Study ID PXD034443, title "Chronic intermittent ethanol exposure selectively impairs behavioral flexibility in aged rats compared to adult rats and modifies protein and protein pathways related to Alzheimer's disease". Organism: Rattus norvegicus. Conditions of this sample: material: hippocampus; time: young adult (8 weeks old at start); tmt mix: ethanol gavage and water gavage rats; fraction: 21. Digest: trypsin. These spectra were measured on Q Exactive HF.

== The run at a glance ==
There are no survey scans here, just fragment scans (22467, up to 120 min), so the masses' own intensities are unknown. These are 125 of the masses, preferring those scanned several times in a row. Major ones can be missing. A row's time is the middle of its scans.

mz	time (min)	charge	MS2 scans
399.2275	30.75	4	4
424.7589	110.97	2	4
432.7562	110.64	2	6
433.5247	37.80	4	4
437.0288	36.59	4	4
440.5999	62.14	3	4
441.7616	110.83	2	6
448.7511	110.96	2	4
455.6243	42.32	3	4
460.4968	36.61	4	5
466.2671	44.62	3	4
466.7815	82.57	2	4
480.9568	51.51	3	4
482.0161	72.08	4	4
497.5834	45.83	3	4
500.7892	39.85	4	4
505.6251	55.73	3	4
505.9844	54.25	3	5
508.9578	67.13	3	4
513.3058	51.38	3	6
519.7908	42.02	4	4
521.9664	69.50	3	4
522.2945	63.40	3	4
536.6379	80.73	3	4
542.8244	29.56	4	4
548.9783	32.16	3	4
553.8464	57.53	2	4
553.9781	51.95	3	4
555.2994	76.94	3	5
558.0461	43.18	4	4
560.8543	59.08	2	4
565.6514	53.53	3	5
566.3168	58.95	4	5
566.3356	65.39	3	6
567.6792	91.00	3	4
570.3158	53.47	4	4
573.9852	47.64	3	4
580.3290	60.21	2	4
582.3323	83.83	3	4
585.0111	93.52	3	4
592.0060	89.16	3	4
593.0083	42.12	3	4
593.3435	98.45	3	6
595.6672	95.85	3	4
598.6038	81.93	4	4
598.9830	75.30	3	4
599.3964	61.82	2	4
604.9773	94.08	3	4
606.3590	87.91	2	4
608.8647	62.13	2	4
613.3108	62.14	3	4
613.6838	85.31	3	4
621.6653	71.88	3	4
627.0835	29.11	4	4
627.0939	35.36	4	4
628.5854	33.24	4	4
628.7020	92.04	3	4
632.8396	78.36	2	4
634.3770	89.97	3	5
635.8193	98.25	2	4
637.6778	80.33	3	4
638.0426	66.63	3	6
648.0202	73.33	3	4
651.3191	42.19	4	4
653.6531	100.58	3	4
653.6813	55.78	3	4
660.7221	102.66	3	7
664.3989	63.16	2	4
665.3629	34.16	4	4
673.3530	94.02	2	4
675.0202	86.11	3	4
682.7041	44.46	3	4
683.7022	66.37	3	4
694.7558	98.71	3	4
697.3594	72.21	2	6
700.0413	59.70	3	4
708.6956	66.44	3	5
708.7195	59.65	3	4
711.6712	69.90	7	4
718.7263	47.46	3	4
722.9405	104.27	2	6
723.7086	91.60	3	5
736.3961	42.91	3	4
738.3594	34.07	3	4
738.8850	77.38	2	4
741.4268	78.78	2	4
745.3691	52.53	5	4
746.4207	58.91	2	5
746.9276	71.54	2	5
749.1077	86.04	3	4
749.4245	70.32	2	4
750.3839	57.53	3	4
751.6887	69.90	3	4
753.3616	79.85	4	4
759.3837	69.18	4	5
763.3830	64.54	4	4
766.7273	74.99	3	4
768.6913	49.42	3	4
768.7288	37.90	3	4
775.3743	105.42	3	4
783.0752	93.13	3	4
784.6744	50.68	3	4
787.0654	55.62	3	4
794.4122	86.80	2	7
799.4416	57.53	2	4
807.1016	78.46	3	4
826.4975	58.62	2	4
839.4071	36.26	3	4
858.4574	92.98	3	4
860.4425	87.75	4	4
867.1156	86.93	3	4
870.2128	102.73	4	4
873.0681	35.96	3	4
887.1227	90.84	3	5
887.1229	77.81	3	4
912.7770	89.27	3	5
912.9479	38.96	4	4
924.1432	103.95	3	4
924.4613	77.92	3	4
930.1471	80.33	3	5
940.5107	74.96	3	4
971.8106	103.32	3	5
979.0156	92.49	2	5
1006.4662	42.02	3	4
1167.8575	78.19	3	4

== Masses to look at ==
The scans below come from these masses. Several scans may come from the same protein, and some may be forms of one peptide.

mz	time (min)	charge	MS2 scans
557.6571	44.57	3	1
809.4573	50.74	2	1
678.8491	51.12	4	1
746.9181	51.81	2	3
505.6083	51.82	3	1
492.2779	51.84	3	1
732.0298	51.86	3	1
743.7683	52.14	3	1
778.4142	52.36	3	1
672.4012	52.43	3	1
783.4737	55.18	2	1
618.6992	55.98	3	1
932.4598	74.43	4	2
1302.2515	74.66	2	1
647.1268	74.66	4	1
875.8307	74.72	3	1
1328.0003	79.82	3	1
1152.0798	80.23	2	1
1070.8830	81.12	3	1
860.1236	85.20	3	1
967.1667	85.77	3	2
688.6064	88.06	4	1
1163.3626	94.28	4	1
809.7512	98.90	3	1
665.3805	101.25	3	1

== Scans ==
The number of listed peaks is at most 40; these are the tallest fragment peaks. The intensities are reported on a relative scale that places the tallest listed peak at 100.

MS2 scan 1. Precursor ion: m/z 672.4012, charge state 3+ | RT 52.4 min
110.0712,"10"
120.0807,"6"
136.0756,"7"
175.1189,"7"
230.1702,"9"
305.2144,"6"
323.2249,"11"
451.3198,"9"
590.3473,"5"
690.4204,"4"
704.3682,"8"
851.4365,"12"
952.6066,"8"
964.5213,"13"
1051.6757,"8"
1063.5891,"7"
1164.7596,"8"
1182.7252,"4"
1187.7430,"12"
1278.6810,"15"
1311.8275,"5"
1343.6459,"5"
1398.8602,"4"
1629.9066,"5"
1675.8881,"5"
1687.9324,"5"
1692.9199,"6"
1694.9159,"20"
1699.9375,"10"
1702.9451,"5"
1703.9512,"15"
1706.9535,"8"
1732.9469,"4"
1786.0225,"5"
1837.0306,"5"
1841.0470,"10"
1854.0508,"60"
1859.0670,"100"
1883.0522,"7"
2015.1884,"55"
Candidate: (+304.21)-K(+304.21)SQVLFSVSQGAR [confident, 99%]
Protein: Chondroitin sulfate proteoglycan 4 (Cspg4, Q00657)
Fragment assignments: 120.0807 immonium F | 175.1189 y1 | 305.2144 tag ion | 704.3682 y7 | 851.4365 y8 | 952.6066 b3 | 964.5213 y9 | 1051.6757 b4 | 1063.5891 y10 | 1164.7596 b5 | 1278.6810 y12 | 1311.8275 b6 | 1398.8602 b7 | 2015.1884 parent

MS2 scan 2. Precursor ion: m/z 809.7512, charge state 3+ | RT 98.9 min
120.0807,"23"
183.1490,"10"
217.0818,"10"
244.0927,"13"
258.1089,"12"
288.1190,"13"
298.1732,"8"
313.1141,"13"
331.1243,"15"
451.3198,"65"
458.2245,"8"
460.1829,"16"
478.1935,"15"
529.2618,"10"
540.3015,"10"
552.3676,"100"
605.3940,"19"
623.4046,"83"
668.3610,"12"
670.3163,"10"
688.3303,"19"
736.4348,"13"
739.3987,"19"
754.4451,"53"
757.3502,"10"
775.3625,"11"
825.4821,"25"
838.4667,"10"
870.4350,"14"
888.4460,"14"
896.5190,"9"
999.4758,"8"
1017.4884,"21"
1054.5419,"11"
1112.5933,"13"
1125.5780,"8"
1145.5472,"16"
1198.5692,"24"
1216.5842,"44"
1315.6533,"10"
Candidate: QDSFPISLEQAVTDAAMATK(+304.21) [confident, 99%]
Protein: Microtubule-associated protein 2 (Map2, P15146)
Fragment assignments: 120.0807 immonium F | 217.0818 int TD | 244.0927 b2 | 258.1089 int EQ | 288.1190 int TDA | 313.1141 b3-H2O | 331.1243 b3 | 451.3198 y1 | 458.2245 int SLEQ | 460.1829 b4-H2O | 478.1935 b4 | 540.3015 int PISLE | 552.3676 y2 | 605.3940 y3-H2O | 623.4046 y3 | 668.3610 int PISLEQ | 670.3163 b6-H2O | 688.3303 b6 | 736.4348 y4-H2O | 754.4451 y4 | 757.3502 b7-H2O | 775.3625 b7 | 825.4821 y5 | 870.4350 b8-H2O | 888.4460 b8 | 896.5190 y6 | 999.4758 b9-H2O | 1017.4884 b9 | 1112.5933 y8 | 1145.5472 b10 | 1198.5692 b11-H2O | 1216.5842 b11 | 1315.6533 b12

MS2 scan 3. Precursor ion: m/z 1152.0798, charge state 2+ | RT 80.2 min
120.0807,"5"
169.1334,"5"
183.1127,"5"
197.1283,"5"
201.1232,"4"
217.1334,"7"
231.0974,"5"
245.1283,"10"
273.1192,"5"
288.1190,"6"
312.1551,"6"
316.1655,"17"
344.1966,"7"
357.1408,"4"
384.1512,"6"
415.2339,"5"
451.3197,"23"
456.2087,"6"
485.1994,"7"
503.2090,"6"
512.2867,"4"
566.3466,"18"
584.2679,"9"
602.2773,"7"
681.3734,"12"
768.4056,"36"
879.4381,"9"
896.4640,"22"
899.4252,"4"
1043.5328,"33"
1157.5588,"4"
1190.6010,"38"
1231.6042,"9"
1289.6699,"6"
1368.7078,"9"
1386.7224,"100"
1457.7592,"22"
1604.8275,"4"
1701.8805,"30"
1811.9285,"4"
Candidate: VTEGSQPFAPVFFQSDDK(+304.21) [confident, 99%]
Protein: Microtubule-associated protein 2 (Map2, P15146)
Fragment assignments: 120.0807 immonium F | 169.1334 int PV-CO | 183.1127 b2-H2O | 197.1283 int PV | 201.1232 b2 | 217.1334 int PF-CO | 231.0974 int TE | 245.1283 int PF | 273.1192 int GSQ | 288.1190 int TEG | 312.1551 b3-H2O | 316.1655 int PFA | 344.1966 int PVF | 415.2339 int FAPV | 451.3197 y1 | 456.2087 b5-H2O | 512.2867 int PFAPV | 566.3466 y2 | 584.2679 b6-H2O | 602.2773 b6 | 681.3734 y3 | 768.4056 y4 | 879.4381 y5-NH3 | 896.4640 y5 | 899.4252 b9-H2O | 1043.5328 y6 | 1190.6010 y7 | 1289.6699 y8 | 1368.7078 y9-H2O | 1386.7224 y9 | 1457.7592 y10 | 1604.8275 y11 | 1701.8805 y12 | 1811.9285 y13-H2O

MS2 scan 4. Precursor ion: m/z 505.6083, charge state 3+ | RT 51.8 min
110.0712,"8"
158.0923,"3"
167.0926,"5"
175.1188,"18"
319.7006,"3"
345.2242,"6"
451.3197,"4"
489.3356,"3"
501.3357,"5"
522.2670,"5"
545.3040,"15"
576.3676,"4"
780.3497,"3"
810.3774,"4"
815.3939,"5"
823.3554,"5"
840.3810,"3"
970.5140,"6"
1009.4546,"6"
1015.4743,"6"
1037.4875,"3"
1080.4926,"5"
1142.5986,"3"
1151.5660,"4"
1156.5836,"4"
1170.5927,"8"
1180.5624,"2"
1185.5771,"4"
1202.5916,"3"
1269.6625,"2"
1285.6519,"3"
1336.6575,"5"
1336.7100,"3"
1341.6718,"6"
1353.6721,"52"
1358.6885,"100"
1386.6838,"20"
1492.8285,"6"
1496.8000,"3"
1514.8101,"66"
Candidate: (+304.21)-LASVSADAEVAR and a sodium ion in place of a proton (+21.982 Da), position not fixed by the fragments [probable, 90%]
Protein: Microtubule-associated protein 2 (Map2, P15146)
Fragment assignments: 158.0923 y1-NH3 | 175.1188 y1 | 345.2242 y3 | 489.3356 b2 | 545.3040 y5 | 576.3676 b3 | 823.3554 y8-NH3 | 840.3810 y8 | 970.5140 b7 | 1009.4546 y10-NH3 | 1080.4926 y11-NH3 | 1142.5986 a9 | 1170.5927 b9 | 1269.6625 b10 | 1514.8101 parent

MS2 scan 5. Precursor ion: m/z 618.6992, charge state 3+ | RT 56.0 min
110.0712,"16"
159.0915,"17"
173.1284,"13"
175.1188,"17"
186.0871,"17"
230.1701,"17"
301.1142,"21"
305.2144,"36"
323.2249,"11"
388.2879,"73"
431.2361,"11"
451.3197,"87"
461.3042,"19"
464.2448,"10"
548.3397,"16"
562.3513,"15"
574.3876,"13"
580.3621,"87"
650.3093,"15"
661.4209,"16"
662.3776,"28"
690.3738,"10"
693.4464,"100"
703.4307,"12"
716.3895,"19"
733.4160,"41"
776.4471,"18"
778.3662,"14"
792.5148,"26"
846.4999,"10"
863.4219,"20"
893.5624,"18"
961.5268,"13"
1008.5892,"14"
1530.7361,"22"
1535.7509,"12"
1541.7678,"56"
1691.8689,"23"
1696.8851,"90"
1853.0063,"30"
Candidate: ANDK(+304.21)LDTVLEK(+304.21) [confident, 99%]
Protein: Microtubule-associated protein 2 (Map2, P15146)
Fragment assignments: 186.0871 b2 | 301.1142 b3 | 305.2144 tag ion | 451.3197 y1 | 548.3397 int DK(+304.21) | 562.3513 y2-H2O | 580.3621 y2 | 661.4209 int DK(+304.21)L | 662.3776 int NDK(+304.21) | 693.4464 y3 | 716.3895 b4-NH3 | 733.4160 b4 | 776.4471 int DK(+304.21)LD | 792.5148 y4 | 846.4999 b5 | 893.5624 y5 | 961.5268 b6 | 1008.5892 y6

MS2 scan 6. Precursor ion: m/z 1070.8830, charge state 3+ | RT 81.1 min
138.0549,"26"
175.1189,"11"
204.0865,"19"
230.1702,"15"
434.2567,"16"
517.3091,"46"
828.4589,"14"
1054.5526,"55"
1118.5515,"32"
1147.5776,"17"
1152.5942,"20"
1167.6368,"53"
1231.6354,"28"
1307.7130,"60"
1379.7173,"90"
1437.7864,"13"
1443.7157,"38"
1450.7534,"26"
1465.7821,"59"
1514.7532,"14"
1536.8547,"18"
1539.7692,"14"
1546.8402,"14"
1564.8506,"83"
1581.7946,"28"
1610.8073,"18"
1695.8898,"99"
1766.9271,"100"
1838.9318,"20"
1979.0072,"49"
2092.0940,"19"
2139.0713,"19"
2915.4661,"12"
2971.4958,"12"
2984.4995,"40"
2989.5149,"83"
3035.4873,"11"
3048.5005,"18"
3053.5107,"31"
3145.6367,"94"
Candidate: (+304.21)-EYYK(+304.21)N(+0.98)GTVMAPDLPEM(+15.99)LDLAGTR at M+1 [probable, 90%]
Protein: Microtubule-associated protein 2 (Map2, P15146)
Fragment assignments: 175.1189 y1 | 434.2567 b1 | 517.3091 y5 | 828.4589 y8-CH4SO | 1054.5526 y10-CH4SO | 1118.5515 y10 | 1167.6368 y11-CH4SO | 1231.6354 y11 | 1307.7130 b5 | 1379.7173 y13-CH4SO | 1437.7864 a7 | 1443.7157 y13 | 1450.7534 y14-CH4SO | 1465.7821 b7 | 1514.7532 y14 | 1536.8547 a8 | 1546.8402 b8-H2O | 1564.8506 b8 | 1581.7946 y15-CH4SO | 1695.8898 b9 | 1766.9271 b10 | 1838.9318 y18-CH4SO | 1979.0072 b12 | 2092.0940 b13

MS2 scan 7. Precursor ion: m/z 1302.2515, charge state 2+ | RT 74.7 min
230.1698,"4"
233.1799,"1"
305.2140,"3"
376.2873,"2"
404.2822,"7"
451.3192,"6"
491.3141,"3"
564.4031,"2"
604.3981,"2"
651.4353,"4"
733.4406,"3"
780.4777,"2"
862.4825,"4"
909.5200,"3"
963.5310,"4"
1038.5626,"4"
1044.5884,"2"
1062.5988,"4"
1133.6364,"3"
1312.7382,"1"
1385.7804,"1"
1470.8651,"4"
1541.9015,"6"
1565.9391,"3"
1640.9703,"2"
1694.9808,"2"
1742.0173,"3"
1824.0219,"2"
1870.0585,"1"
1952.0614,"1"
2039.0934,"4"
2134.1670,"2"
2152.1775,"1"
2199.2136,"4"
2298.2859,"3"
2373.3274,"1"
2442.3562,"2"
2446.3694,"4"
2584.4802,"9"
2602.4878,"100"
Candidate: (+304.21)-VSIEETVAK(+304.21)EEESLK(+304.21) [confident, 99%]
Protein: Microtubule-associated protein 2 (Map2, P15146)
Fragment assignments: 305.2140 tag ion | 376.2873 a1 | 404.2822 b1 | 451.3192 y1 | 491.3141 b2 | 564.4031 y2 | 604.3981 b3 | 651.4353 y3 | 733.4406 b4 | 780.4777 y4 | 862.4825 b5 | 909.5200 y5 | 963.5310 b6 | 1038.5626 y6 | 1044.5884 b7-H2O | 1062.5988 b7 | 1133.6364 b8 | 1470.8651 y7 | 1541.9015 y8 | 1565.9391 b9 | 1640.9703 y9 | 1694.9808 b10 | 1742.0173 y10 | 1824.0219 b11

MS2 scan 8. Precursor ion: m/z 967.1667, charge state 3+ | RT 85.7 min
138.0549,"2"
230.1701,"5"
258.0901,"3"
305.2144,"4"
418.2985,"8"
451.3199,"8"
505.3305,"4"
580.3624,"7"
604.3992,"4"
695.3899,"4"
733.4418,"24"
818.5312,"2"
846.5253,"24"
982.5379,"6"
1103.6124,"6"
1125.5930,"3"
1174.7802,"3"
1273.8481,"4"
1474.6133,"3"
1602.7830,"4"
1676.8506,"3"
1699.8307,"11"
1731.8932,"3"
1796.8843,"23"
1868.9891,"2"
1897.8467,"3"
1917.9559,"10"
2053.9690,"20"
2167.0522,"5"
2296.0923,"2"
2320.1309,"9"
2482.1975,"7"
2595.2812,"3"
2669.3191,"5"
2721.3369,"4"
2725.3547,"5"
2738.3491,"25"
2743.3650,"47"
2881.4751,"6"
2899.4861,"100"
Candidate: (+304.21)-LSVEIPC(+57.02)PPPVSEADSSIDEK(+304.21) with a sodium ion in place of a proton (+21.982 Da) (unlocalised) [probable, 90%]
Protein: Microtubule-associated protein 2 (Map2, P15146)
Fragment assignments: 258.0901 int PC(+57.02) | 305.2144 tag ion | 418.2985 b1 | 451.3199 y1 | 505.3305 b2 | 580.3624 y2 | 604.3992 b3 | 695.3899 y3 | 733.4418 b4 | 818.5312 a5 | 846.5253 b5 | 982.5379 y6 | 1103.6124 b7 | 1602.7830 y12 | 1699.8307 y13 | 1731.8932 b13 | 1796.8843 y14 | 1917.9559 b15 | 2053.9690 y16 | 2167.0522 y17 | 2296.0923 y18 | 2320.1309 b19 | 2482.1975 y20 | 2899.4861 parent

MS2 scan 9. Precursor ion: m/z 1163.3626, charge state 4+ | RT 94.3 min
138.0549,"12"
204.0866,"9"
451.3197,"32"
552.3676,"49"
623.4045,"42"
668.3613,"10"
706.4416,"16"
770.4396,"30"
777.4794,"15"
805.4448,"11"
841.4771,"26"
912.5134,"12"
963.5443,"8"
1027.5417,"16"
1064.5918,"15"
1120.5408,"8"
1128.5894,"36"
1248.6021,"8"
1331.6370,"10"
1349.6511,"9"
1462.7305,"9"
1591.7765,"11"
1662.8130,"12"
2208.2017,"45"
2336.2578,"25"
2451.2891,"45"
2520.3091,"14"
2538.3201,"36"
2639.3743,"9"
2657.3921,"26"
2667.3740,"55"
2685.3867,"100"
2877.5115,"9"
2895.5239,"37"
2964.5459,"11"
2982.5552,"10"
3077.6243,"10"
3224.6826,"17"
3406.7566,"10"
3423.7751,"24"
Compared with scan 2, this peptide measures about 2223.19 Da heavier. Recurring here: that scan's y1, y2 and y3.
Candidate: EDQK(+304.21)GEEQTIEALK(+304.21)QDSFPISLEQAVTDAAM(+15.99)ATK(+304.21) [confident, 99%]
Protein: Microtubule-associated protein 2 (Map2, P15146) (or a close relative)
Fragment assignments: 451.3197 y1 | 552.3676 y2 | 623.4045 y3 | 668.3613 int PISLEQ | 706.4416 y4-CH4SO | 770.4396 y4 | 777.4794 y5-CH4SO | 805.4448 b4 | 841.4771 y5 | 912.5134 y6 | 963.5443 y7-CH4SO | 1027.5417 y7 | 1064.5918 y8-CH4SO | 1120.5408 b7 | 1128.5894 y8 | 1248.6021 b8 | 1331.6370 b9-H2O | 1349.6511 b9 | 1462.7305 b10 | 1591.7765 b11 | 1662.8130 b12 | 2208.2017 b14 | 2336.2578 b15 | 2451.2891 b16 | 2520.3091 b17-H2O | 2538.3201 b17 | 2657.3921 a18 | 2667.3740 b18-H2O | 2685.3867 b18 | 2877.5115 b20-H2O | 2895.5239 b20 | 2964.5459 b21-H2O | 2982.5552 b21 | 3077.6243 b22-H2O | 3224.6826 b23 | 3406.7566 b25-NH3 | 3423.7751 b25

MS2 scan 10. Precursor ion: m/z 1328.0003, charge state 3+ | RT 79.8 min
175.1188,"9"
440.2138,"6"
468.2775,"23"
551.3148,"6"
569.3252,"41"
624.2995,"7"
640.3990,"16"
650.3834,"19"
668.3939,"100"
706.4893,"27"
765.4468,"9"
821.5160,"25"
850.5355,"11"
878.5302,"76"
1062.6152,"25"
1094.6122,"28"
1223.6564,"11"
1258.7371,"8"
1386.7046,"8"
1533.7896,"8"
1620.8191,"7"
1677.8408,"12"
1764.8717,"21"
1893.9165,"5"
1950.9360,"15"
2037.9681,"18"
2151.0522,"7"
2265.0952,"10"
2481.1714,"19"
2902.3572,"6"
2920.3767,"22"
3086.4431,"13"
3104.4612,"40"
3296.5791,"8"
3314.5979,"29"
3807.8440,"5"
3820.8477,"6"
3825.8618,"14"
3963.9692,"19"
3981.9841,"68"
Candidate: (+304.21)-YTVPLPSPVQDSENLSGESGSFYEGTDDK(+304.21)VR [confident, 99%]
Protein: Microtubule-associated protein 2 (Map2, P15146)
Fragment assignments: 175.1188 y1 | 440.2138 int PVQD | 468.2775 b1 | 551.3148 b2-H2O | 569.3252 b2 | 624.2995 int PSPVQD | 640.3990 a3 | 650.3834 b3-H2O | 668.3939 b3 | 706.4893 y3 | 765.4468 b4 | 821.5160 y4 | 850.5355 a5 | 878.5302 b5 | 1062.6152 b7 | 1094.6122 y7 | 1223.6564 y8 | 1258.7371 b9 | 1533.7896 y10 | 1620.8191 y11 | 1677.8408 y12 | 1764.8717 y13 | 1893.9165 y14 | 1950.9360 y15 | 2037.9681 y16 | 2151.0522 y17 | 2265.0952 y18 | 2481.1714 y20 | 2902.3572 y24-H2O | 2920.3767 y24 | 3086.4431 y26-H2O | 3104.4612 y26 | 3296.5791 y28-H2O | 3314.5979 y28 | 3807.8440 b30 | 3981.9841 parent

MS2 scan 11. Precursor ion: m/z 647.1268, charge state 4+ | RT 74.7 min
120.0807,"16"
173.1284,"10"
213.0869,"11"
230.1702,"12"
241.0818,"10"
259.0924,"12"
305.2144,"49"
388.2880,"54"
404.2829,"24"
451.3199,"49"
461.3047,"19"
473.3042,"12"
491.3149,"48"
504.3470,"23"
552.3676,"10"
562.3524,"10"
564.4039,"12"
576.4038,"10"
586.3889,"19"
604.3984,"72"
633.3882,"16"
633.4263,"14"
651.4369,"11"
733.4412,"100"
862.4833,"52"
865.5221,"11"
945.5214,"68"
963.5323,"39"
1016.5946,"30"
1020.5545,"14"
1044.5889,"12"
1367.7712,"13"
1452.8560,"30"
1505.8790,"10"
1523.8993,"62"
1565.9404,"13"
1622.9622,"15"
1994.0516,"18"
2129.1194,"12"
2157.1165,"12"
Candidate: (+304.21)-VSIEETVAK(+304.21)EEES(-18.01)LK(+304.21) [possible, 40%] / (+304.21)-VSIEETVAK(+304.21)E(-18.01)EESLK(+304.21) [unlikely, 20%] / (+304.21)-VSIEETVAK(+304.21)EE(-18.01)ESLK(+304.21) [unlikely, 20%] / (+304.21)-VSIEETVAK(+304.21)EEE(-18.01)SLK(+304.21) [unlikely, 15%]
Localization is not certain.
Protein: Microtubule-associated protein 2 (Map2, P15146)
Fragment assignments under the best match: 241.0818 int EE-H2O | 259.0924 int EE | 305.2144 tag ion | 404.2829 b1 | 451.3199 y1 | 473.3042 b2-H2O | 491.3149 b2 | 504.3470 int AK(+304.21) | 562.3524 int K(+304.21)E | 564.4039 y2 | 576.4038 a3 | 586.3889 b3-H2O | 604.3984 b3 | 633.3882 int AK(+304.21)E | 633.4263 y3 | 733.4412 b4 | 862.4833 b5 | 945.5214 b6-H2O | 963.5323 b6 | 1020.5545 y6 | 1044.5889 b7-H2O | 1452.8560 y7 | 1505.8790 y8-H2O | 1523.8993 y8 | 1565.9404 b9 | 1622.9622 y9

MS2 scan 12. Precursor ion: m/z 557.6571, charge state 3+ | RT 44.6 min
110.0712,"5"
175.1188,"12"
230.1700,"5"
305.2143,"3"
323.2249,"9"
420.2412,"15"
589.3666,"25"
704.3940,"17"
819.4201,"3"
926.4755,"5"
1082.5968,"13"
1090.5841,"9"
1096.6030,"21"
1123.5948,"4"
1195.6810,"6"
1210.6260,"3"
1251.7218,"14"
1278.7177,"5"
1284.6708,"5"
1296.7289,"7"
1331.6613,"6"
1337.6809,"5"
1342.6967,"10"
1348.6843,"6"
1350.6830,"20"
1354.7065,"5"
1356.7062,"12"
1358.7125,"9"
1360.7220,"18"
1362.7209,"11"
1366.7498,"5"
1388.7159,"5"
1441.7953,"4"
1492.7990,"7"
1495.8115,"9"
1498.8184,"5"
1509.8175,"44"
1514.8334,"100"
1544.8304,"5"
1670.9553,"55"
Candidate: (+304.21)-N(+0.98)K(+304.21)DDLTLSR [confident, 99%]
Protein: Microtubule-associated protein 2 (Map2, P15146)
Fragment assignments: 175.1188 y1 | 305.2143 tag ion | 420.2412 b1 | 589.3666 y5 | 704.3940 y6 | 819.4201 y7 | 1082.5968 b4 | 1195.6810 b5 | 1251.7218 y8 | 1278.7177 b6-H2O | 1296.7289 b6 | 1670.9553 parent

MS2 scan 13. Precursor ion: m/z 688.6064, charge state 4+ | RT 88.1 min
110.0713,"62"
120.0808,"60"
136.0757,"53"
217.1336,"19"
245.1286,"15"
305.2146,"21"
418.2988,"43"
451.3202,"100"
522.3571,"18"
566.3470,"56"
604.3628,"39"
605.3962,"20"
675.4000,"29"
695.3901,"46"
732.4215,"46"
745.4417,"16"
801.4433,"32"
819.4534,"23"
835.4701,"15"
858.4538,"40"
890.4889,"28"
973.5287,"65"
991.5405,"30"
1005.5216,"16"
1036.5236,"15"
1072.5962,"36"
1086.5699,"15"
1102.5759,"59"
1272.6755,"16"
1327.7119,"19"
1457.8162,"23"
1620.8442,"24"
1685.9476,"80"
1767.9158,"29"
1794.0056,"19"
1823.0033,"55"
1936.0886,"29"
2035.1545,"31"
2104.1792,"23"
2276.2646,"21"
Candidate: (+304.21)-LEGAGSATVAEVEMPFYEDK(+304.21) [confident, 99%]
Protein: Microtubule-associated protein 2 (Map2, P15146)
Fragment assignments: 120.0808 immonium F | 136.0757 immonium Y | 217.1336 int PF-CO | 245.1286 int PF | 305.2146 tag ion | 418.2988 b1 | 451.3202 y1 | 566.3470 y2 | 604.3628 b3 | 675.4000 b4 | 695.3901 y3 | 732.4215 b5 | 801.4433 b6-H2O | 819.4534 b6 | 858.4538 y4 | 890.4889 b7 | 973.5287 b8-H2O | 991.5405 b8 | 1005.5216 y5 | 1072.5962 b9-H2O | 1102.5759 y6 | 1272.6755 b11-H2O

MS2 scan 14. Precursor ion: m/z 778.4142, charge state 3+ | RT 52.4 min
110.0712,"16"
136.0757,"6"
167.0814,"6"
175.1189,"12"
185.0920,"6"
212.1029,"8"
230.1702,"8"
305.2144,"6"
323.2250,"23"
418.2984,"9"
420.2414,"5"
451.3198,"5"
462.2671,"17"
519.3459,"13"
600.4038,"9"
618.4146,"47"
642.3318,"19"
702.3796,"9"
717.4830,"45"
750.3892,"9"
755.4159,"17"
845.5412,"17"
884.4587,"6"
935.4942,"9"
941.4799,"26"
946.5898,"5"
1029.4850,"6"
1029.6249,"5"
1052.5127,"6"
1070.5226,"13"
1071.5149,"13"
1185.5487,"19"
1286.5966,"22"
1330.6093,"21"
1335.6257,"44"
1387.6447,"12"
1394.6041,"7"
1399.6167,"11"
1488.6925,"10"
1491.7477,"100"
Candidate: (+304.21)-ITVVQTTTDEGELGSHSVR [confident, 99%]
Protein: Microtubule-associated protein 2 (Map2, P15146)
Fragment assignments: 110.0712 immonium H | 175.1189 y1 | 305.2144 tag ion | 418.2984 b1 | 519.3459 b2 | 600.4038 b3-H2O | 618.4146 b3 | 642.3318 y6 | 717.4830 b4 | 755.4159 y7 | 845.5412 b5 | 884.4587 y8 | 941.4799 y9 | 946.5898 b6 | 1029.6249 b7-H2O | 1052.5127 y10-H2O | 1070.5226 y10 | 1185.5487 y11 | 1286.5966 y12 | 1387.6447 y13 | 1488.6925 y14

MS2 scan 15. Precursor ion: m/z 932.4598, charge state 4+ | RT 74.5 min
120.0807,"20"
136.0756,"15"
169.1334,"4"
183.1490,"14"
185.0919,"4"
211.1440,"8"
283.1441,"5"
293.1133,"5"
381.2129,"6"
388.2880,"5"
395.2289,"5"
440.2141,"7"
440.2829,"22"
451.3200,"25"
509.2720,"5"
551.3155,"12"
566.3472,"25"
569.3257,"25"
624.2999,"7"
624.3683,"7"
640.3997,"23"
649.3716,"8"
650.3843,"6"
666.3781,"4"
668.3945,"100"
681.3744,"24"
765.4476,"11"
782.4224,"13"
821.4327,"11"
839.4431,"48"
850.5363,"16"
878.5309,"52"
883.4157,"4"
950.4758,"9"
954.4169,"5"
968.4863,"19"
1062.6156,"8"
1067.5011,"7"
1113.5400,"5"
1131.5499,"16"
Relative to scan 10, the neutral mass is about 255.17 Da lighter. Recurring here: scan 10's b2, b3, b4, b5 and b7. Shifted by that mass: scan 10's y3 to 451.3200 (y1 here), y4 to 566.3472 (y2 here), y7 to 839.4431 (y5 here), y8 to 968.4863 (y6 here).
Candidate: (+304.21)-YTVPLPSPVQDSENLSGESGSFYEGTDDK(+304.21) [probable, 90%]
Protein: Microtubule-associated protein 2 (Map2, P15146)
Fragment assignments: 120.0807 immonium F | 136.0756 immonium Y | 183.1490 int PL-CO | 185.0919 int PS | 211.1440 int PL | 293.1133 int YE | 381.2129 int PSPV | 395.2289 int PLPS | 440.2141 int PVQD | 440.2829 a1 | 451.3200 y1 | 509.2720 int PSPVQ | 551.3155 b2-H2O | 566.3472 y2 | 569.3257 b2 | 624.2999 int PSPVQD | 640.3997 a3 | 650.3843 b3-H2O | 668.3945 b3 | 681.3744 y3 | 765.4476 b4 | 782.4224 y4 | 821.4327 y5-H2O | 839.4431 y5 | 850.5363 a5 | 878.5309 b5 | 950.4758 y6-H2O | 968.4863 y6 | 1062.6156 b7 | 1113.5400 y7-H2O | 1131.5499 y7

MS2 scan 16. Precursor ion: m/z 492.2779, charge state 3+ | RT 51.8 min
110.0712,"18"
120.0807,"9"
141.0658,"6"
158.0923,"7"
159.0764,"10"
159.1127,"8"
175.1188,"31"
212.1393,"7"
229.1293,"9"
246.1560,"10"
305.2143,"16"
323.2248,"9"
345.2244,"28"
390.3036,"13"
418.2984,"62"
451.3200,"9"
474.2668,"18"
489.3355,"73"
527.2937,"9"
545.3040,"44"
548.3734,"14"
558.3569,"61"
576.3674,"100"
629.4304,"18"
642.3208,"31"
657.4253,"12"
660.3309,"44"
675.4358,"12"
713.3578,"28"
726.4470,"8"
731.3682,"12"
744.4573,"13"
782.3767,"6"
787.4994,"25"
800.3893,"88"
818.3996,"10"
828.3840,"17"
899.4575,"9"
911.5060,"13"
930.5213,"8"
Against scan 4, this peptide measures about 39.99 Da lighter. Recurring here: scan 4's b2, b3, y1, y3 and y5. Moved by the same mass: scan 4's b7 to 930.5213, y8 to 800.3893.
Candidate: (+304.21)-LASVS(-18.01)ADAEVAR [probable, 90%]
Protein: Microtubule-associated protein 2 (Map2, P15146)
Fragment assignments: 141.0658 int S(-18.01)A | 158.0923 y1-NH3 | 159.0764 int AS | 175.1188 y1 | 229.1293 y2-NH3 | 246.1560 y2 | 305.2143 tag ion | 345.2244 y3 | 390.3036 a1 | 418.2984 b1 | 474.2668 y4 | 489.3355 b2 | 527.2937 y5-H2O | 545.3040 y5 | 548.3734 a3 | 558.3569 b3-H2O | 576.3674 b3 | 642.3208 y6-H2O | 657.4253 b4-H2O | 660.3309 y6 | 675.4358 b4 | 713.3578 y7-H2O | 726.4470 b5-H2O | 731.3682 y7 | 744.4573 b5 | 782.3767 y8-H2O | 800.3893 y8 | 899.4575 y9 | 930.5213 b7

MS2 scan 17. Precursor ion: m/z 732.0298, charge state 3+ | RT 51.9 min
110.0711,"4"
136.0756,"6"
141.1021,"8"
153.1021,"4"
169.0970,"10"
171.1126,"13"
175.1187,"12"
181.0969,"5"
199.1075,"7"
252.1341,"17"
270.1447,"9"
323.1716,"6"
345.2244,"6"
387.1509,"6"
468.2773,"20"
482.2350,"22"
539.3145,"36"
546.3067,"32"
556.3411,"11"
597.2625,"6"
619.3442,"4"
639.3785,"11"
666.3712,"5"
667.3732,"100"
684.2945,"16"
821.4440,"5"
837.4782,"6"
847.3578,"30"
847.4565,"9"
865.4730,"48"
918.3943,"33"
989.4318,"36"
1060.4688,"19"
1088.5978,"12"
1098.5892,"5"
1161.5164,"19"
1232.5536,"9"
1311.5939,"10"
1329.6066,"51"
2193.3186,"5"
Candidate: (+304.21)-YAQPTPATAAAYSDSYGR [confident, 99%]
Protein: RNA binding protein fox-1 homolog 1 (Rbfox1, A0A8I5ZK82)
Fragment assignments: 136.0756 immonium Y | 141.1021 int PA-CO | 169.0970 int PA | 171.1126 int PT-CO | 175.1187 y1 | 181.0969 int PT-H2O | 199.1075 int PT | 252.1341 int TPA-H2O | 270.1447 int TPA | 468.2773 b1 | 482.2350 y4 | 539.3145 b2 | 597.2625 y5 | 639.3785 a3 | 667.3732 b3 | 684.2945 y6 | 837.4782 a5 | 847.3578 y7 | 847.4565 b5-H2O | 865.4730 b5 | 918.3943 y8 | 989.4318 y9 | 1060.4688 y10 | 1161.5164 y11 | 1232.5536 y12 | 1311.5939 y13-H2O | 1329.6066 y13

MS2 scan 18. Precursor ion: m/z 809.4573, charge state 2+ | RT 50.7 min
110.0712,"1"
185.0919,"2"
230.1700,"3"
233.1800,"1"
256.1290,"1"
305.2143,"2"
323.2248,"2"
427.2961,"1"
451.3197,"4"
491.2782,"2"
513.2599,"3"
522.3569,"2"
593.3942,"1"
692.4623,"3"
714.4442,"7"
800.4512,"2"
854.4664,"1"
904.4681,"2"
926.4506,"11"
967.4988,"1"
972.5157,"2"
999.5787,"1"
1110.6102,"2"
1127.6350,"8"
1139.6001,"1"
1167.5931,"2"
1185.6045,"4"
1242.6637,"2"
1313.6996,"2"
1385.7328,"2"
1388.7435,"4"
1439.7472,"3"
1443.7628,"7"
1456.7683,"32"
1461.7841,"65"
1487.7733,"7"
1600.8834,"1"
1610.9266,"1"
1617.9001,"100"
Candidate: (+304.21)-ADQGLDVAAK(+304.21), carrying a sodium ion in place of a proton (+21.982 Da) at an undetermined site [possible, 40%] / anything else [possible, 60%]
Protein: Microtubule-associated protein 2 (Map2, P15146), if the peptide is right
Fragment assignments: 305.2143 tag ion | 451.3197 y1 | 491.2782 b2 | 522.3569 y2 | 593.3942 y3 | 692.4623 y4 | 800.4512 parent-H2O^2 | 926.4506 b6 | 999.5787 y7 | 1110.6102 y8-NH3 | 1127.6350 y8 | 1139.6001 a9 | 1167.5931 b9 | 1242.6637 y9 | 1617.9001 parent

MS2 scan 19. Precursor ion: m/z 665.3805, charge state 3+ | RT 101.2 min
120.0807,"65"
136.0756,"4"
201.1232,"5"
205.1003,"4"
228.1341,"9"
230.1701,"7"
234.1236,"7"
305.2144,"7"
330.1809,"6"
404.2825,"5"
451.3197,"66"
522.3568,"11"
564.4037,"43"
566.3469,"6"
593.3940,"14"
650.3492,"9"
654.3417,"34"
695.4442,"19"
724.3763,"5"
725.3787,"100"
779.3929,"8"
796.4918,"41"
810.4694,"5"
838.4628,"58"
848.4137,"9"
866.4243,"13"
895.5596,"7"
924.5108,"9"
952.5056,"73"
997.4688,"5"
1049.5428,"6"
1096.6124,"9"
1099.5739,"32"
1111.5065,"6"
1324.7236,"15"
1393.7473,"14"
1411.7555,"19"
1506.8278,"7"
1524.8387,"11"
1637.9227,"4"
Candidate: (+304.21)-SFDALNFVTMLK(+304.21) [confident, 99%]
Protein: 3'-5' RNA helicase YTHDC2 (Ythdc2, A0A8I5ZKH1)
Fragment assignments: 120.0807 immonium F | 201.1232 int VT | 228.1341 int LN | 305.2144 tag ion | 451.3197 y1 | 564.4037 y2 | 654.3417 b3 | 695.4442 y3 | 725.3787 b4 | 796.4918 y4 | 810.4694 a5 | 838.4628 b5 | 895.5596 y5 | 924.5108 a6 | 952.5056 b6 | 1099.5739 b7

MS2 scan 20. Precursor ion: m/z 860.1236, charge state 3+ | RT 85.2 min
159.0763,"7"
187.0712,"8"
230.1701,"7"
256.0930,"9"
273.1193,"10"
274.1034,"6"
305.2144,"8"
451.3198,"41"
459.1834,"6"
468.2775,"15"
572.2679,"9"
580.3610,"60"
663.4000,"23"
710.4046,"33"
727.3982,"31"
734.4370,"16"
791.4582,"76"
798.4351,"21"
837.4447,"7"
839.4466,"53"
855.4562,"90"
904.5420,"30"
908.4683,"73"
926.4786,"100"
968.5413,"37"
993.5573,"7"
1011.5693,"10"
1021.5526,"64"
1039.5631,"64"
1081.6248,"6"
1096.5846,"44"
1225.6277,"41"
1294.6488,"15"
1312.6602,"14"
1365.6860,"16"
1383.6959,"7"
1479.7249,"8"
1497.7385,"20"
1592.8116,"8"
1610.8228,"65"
Candidate: (+304.21)-YIEESIGESANLLGAM(+15.99)EK(+304.21) [confident, 99%]
Protein: Vesicular glutamate transporter 2 (Slc17a6, Q9JI12)
Fragment assignments: 159.0763 int SA | 187.0712 int GE | 256.0930 int GES-H2O | 273.1193 int SAN | 274.1034 int GES | 305.2144 tag ion | 451.3198 y1 | 468.2775 b1 | 580.3610 y2 | 663.4000 y3-CH4SO | 710.4046 b3 | 727.3982 y3 | 734.4370 y4-CH4SO | 791.4582 y5-CH4SO | 798.4351 y4 | 837.4447 y5-H2O | 839.4466 b4 | 855.4562 y5 | 904.5420 y6-CH4SO | 908.4683 b5-H2O | 926.4786 b5 | 968.5413 y6 | 1011.5693 a6 | 1021.5526 b6-H2O | 1039.5631 b6 | 1081.6248 y7 | 1096.5846 b7 | 1225.6277 b8 | 1294.6488 b9-H2O | 1312.6602 b9 | 1365.6860 b10-H2O | 1383.6959 b10 | 1479.7249 b11-H2O | 1497.7385 b11 | 1592.8116 b12-H2O | 1610.8228 b12

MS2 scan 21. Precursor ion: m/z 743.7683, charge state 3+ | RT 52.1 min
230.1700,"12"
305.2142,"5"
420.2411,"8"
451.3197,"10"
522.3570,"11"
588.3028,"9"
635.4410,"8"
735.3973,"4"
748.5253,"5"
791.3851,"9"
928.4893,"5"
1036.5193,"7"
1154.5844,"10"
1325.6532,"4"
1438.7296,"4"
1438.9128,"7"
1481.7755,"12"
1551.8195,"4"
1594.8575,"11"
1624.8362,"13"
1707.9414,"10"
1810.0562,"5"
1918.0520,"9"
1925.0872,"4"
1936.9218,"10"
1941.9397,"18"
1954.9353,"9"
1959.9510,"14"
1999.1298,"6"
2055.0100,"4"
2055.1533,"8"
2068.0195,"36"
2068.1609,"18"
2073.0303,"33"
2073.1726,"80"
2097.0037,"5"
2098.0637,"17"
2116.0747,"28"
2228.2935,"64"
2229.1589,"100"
Candidate: (+304.21)-N(+0.98)QQDEK(+304.21)ELLAK(+304.21) [likely, 80%] / anything else [unlikely, 20%]
Protein: Microtubule-associated protein 2 (Map2, P15146), if the peptide is right
Fragment assignments: 305.2142 tag ion | 420.2411 b1 | 451.3197 y1 | 522.3570 y2 | 635.4410 y3 | 748.5253 y4 | 791.3851 b4 | 1438.9128 y7 | 1481.7755 b7 | 1594.8575 b8 | 1707.9414 b9 | 1810.0562 y10

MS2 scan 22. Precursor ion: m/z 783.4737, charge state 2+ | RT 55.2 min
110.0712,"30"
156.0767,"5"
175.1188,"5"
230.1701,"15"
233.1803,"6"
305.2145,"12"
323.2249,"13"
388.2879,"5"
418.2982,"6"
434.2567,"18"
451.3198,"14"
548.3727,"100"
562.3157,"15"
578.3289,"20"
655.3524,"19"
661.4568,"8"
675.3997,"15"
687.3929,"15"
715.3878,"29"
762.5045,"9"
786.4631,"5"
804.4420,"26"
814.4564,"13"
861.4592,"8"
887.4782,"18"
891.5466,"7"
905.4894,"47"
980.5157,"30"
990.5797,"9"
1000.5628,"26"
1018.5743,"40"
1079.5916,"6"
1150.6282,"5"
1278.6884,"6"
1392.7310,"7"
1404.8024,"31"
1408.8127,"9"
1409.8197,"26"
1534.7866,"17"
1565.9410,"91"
Candidate: (+304.21)-EQLETIPK(+304.21) [confident, 99%]
Protein: Microtubule-associated protein 2 (Map2, P15146)
Fragment assignments: 305.2145 tag ion | 434.2567 b1 | 451.3198 y1 | 548.3727 y2 | 562.3157 b2 | 661.4568 y3 | 675.3997 b3 | 762.5045 y4 | 804.4420 b4 | 887.4782 b5-H2O | 891.5466 y5 | 905.4894 b5 | 990.5797 a6 | 1000.5628 b6-H2O | 1018.5743 b6 | 1565.9410 parent

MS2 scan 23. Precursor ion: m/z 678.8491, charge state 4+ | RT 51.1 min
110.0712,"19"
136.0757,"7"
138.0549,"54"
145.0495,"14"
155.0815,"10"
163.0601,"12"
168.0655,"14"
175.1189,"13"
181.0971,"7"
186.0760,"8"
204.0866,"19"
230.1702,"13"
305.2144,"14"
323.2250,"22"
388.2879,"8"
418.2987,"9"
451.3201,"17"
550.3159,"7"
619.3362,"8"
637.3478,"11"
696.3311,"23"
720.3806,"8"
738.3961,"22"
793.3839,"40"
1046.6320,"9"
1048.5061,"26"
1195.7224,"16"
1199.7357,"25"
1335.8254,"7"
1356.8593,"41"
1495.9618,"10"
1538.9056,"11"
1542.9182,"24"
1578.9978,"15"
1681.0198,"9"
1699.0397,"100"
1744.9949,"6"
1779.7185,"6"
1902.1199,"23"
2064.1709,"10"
Candidate: (+304.21)-SGTSTPTTPGSTAITPGTPPSYSSR [probable, 90%]
Protein: Microtubule-associated protein 2 (Map2, P15146)
Fragment assignments: 136.0757 immonium Y | 175.1189 y1 | 305.2144 tag ion | 550.3159 b3 | 619.3362 b4-H2O | 637.3478 b4 | 696.3311 y6 | 720.3806 b5-H2O | 738.3961 b5 | 793.3839 y7 | 1048.5061 y10

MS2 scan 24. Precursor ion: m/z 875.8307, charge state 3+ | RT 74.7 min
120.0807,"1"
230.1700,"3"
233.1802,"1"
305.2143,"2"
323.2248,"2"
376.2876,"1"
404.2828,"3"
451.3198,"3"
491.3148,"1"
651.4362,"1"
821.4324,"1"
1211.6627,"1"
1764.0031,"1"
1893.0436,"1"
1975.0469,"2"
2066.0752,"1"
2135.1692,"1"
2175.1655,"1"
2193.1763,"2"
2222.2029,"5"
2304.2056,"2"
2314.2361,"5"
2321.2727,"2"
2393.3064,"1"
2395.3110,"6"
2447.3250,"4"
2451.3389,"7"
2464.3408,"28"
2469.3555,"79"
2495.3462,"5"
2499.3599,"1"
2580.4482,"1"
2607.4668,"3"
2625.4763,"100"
Candidate: (+304.21)-VSIEETVAK(+304.21)EEESLK(+304.21) + a sodium ion in place of a proton (+21.982 Da) (site open) [possible, 40%] / anything else [possible, 60%]
Protein: Microtubule-associated protein 2 (Map2, P15146), if the peptide is right
Fragment assignments: 305.2143 tag ion | 376.2876 a1 | 404.2828 b1 | 451.3198 y1 | 491.3148 b2 | 651.4362 y3 | 1764.0031 y10 | 1893.0436 y11 | 1975.0469 b12 | 2135.1692 y13 | 2175.1655 b14 | 2222.2029 y14 | 2625.4763 parent

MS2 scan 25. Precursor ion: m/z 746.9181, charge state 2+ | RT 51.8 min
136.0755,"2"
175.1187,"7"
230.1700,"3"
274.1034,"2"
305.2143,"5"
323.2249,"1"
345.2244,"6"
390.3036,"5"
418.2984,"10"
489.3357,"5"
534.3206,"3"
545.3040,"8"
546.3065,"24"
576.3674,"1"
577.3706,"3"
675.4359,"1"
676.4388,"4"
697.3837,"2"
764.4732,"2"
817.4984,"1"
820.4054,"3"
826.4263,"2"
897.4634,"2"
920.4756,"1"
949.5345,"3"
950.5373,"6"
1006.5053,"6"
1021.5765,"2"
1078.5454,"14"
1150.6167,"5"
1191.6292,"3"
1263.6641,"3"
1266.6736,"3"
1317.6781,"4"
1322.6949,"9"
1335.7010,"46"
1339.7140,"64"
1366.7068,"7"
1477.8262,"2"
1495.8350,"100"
Compared with scan 16, the neutral mass is about 18.01 Da heavier. Shared peaks include scan 16's b1, b2, b3, b4, y1, y3 and y5.
Candidate: (+304.21)-LASVSADAEVAR [probable, 90%]
Protein: Microtubule-associated protein 2 (Map2, P15146)
Fragment assignments: 175.1187 y1 | 305.2143 tag ion | 345.2244 y3 | 390.3036 a1 | 418.2984 b1 | 489.3357 b2 | 545.3040 y5 | 576.3674 b3 | 675.4359 b4

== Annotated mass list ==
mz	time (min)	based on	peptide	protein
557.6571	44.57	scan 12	(+304.21)-N(+0.98)K(+304.21)DDLTLSR	Map2
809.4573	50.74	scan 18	(+304.21)-ADQGLDVAAK(+304.21) + a sodium ion in place of a proton (+21.982 Da) (site open) (only a guess)	Map2, if the peptide is right
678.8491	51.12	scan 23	(+304.21)-SGTSTPTTPGSTAITPGTPPSYSSR	Map2
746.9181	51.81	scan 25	(+304.21)-LASVSADAEVAR	Map2
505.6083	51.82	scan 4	(+304.21)-LASVSADAEVAR + a sodium ion in place of a proton (+21.982 Da) (site open)	Map2
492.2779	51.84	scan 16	(+304.21)-LASVS(-18.01)ADAEVAR	Map2
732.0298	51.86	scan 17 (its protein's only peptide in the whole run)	(+304.21)-YAQPTPATAAAYSDSYGR	Rbfox1 (rests on one peptide)
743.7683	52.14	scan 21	(+304.21)-N(+0.98)QQDEK(+304.21)ELLAK(+304.21) (uncertain)	Map2, if the peptide is right
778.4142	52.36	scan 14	(+304.21)-ITVVQTTTDEGELGSHSVR	Map2
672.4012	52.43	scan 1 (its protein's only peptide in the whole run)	(+304.21)-K(+304.21)SQVLFSVSQGAR	Cspg4 (rests on one peptide)
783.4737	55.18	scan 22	(+304.21)-EQLETIPK(+304.21)	Map2
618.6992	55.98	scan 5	ANDK(+304.21)LDTVLEK(+304.21)	Map2
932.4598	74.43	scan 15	(+304.21)-YTVPLPSPVQDSENLSGESGSFYEGTDDK(+304.21)	Map2
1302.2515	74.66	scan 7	(+304.21)-VSIEETVAK(+304.21)EEESLK(+304.21)	Map2
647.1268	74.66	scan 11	(+304.21)-VSIEETVAK(+304.21)EEES(-18.01)LK(+304.21) (site uncertain)	Map2
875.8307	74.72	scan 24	(+304.21)-VSIEETVAK(+304.21)EEESLK(+304.21) plus a sodium ion in place of a proton (+21.982 Da), site not determined (only a guess)	Map2, if the peptide is right
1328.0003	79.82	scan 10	(+304.21)-YTVPLPSPVQDSENLSGESGSFYEGTDDK(+304.21)VR	Map2
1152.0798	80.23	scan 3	VTEGSQPFAPVFFQSDDK(+304.21)	Map2
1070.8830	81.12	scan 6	(+304.21)-EYYK(+304.21)N(+0.98)GTVMAPDLPEM(+15.99)LDLAGTR at M+1	Map2
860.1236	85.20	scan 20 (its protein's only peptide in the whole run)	(+304.21)-YIEESIGESANLLGAM(+15.99)EK(+304.21)	Slc17a6 (rests on one peptide)
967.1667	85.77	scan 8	(+304.21)-LSVEIPC(+57.02)PPPVSEADSSIDEK(+304.21), carrying a sodium ion in place of a proton (+21.982 Da) at an undetermined site	Map2
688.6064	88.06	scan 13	(+304.21)-LEGAGSATVAEVEMPFYEDK(+304.21)	Map2
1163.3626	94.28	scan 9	EDQK(+304.21)GEEQTIEALK(+304.21)QDSFPISLEQAVTDAAM(+15.99)ATK(+304.21)	Map2 (or a close relative)
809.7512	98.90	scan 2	QDSFPISLEQAVTDAAMATK(+304.21)	Map2
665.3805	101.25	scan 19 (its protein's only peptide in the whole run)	(+304.21)-SFDALNFVTMLK(+304.21)	Ythdc2 (rests on one peptide)

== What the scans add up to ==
- Scans 2, 3, 4, 5, 6, 7, 8, 9, 10, 11, 12, 13, 14, 15, 16, 22, 23 and 25: 15 peptides of Microtubule-associated protein 2 (Map2, P15146). These scans cover residues 334-351, 448-462, 482-515, 547-566, 680-688, 798-820, 823-834, 878-908, 959-969, 1176-1196, 1299-1317, 1408-1415 and 1594-1618 of its 1861 residues. 1 of the peptides could also come from a close relative. Scans 18, 21 and 24 may belong here too.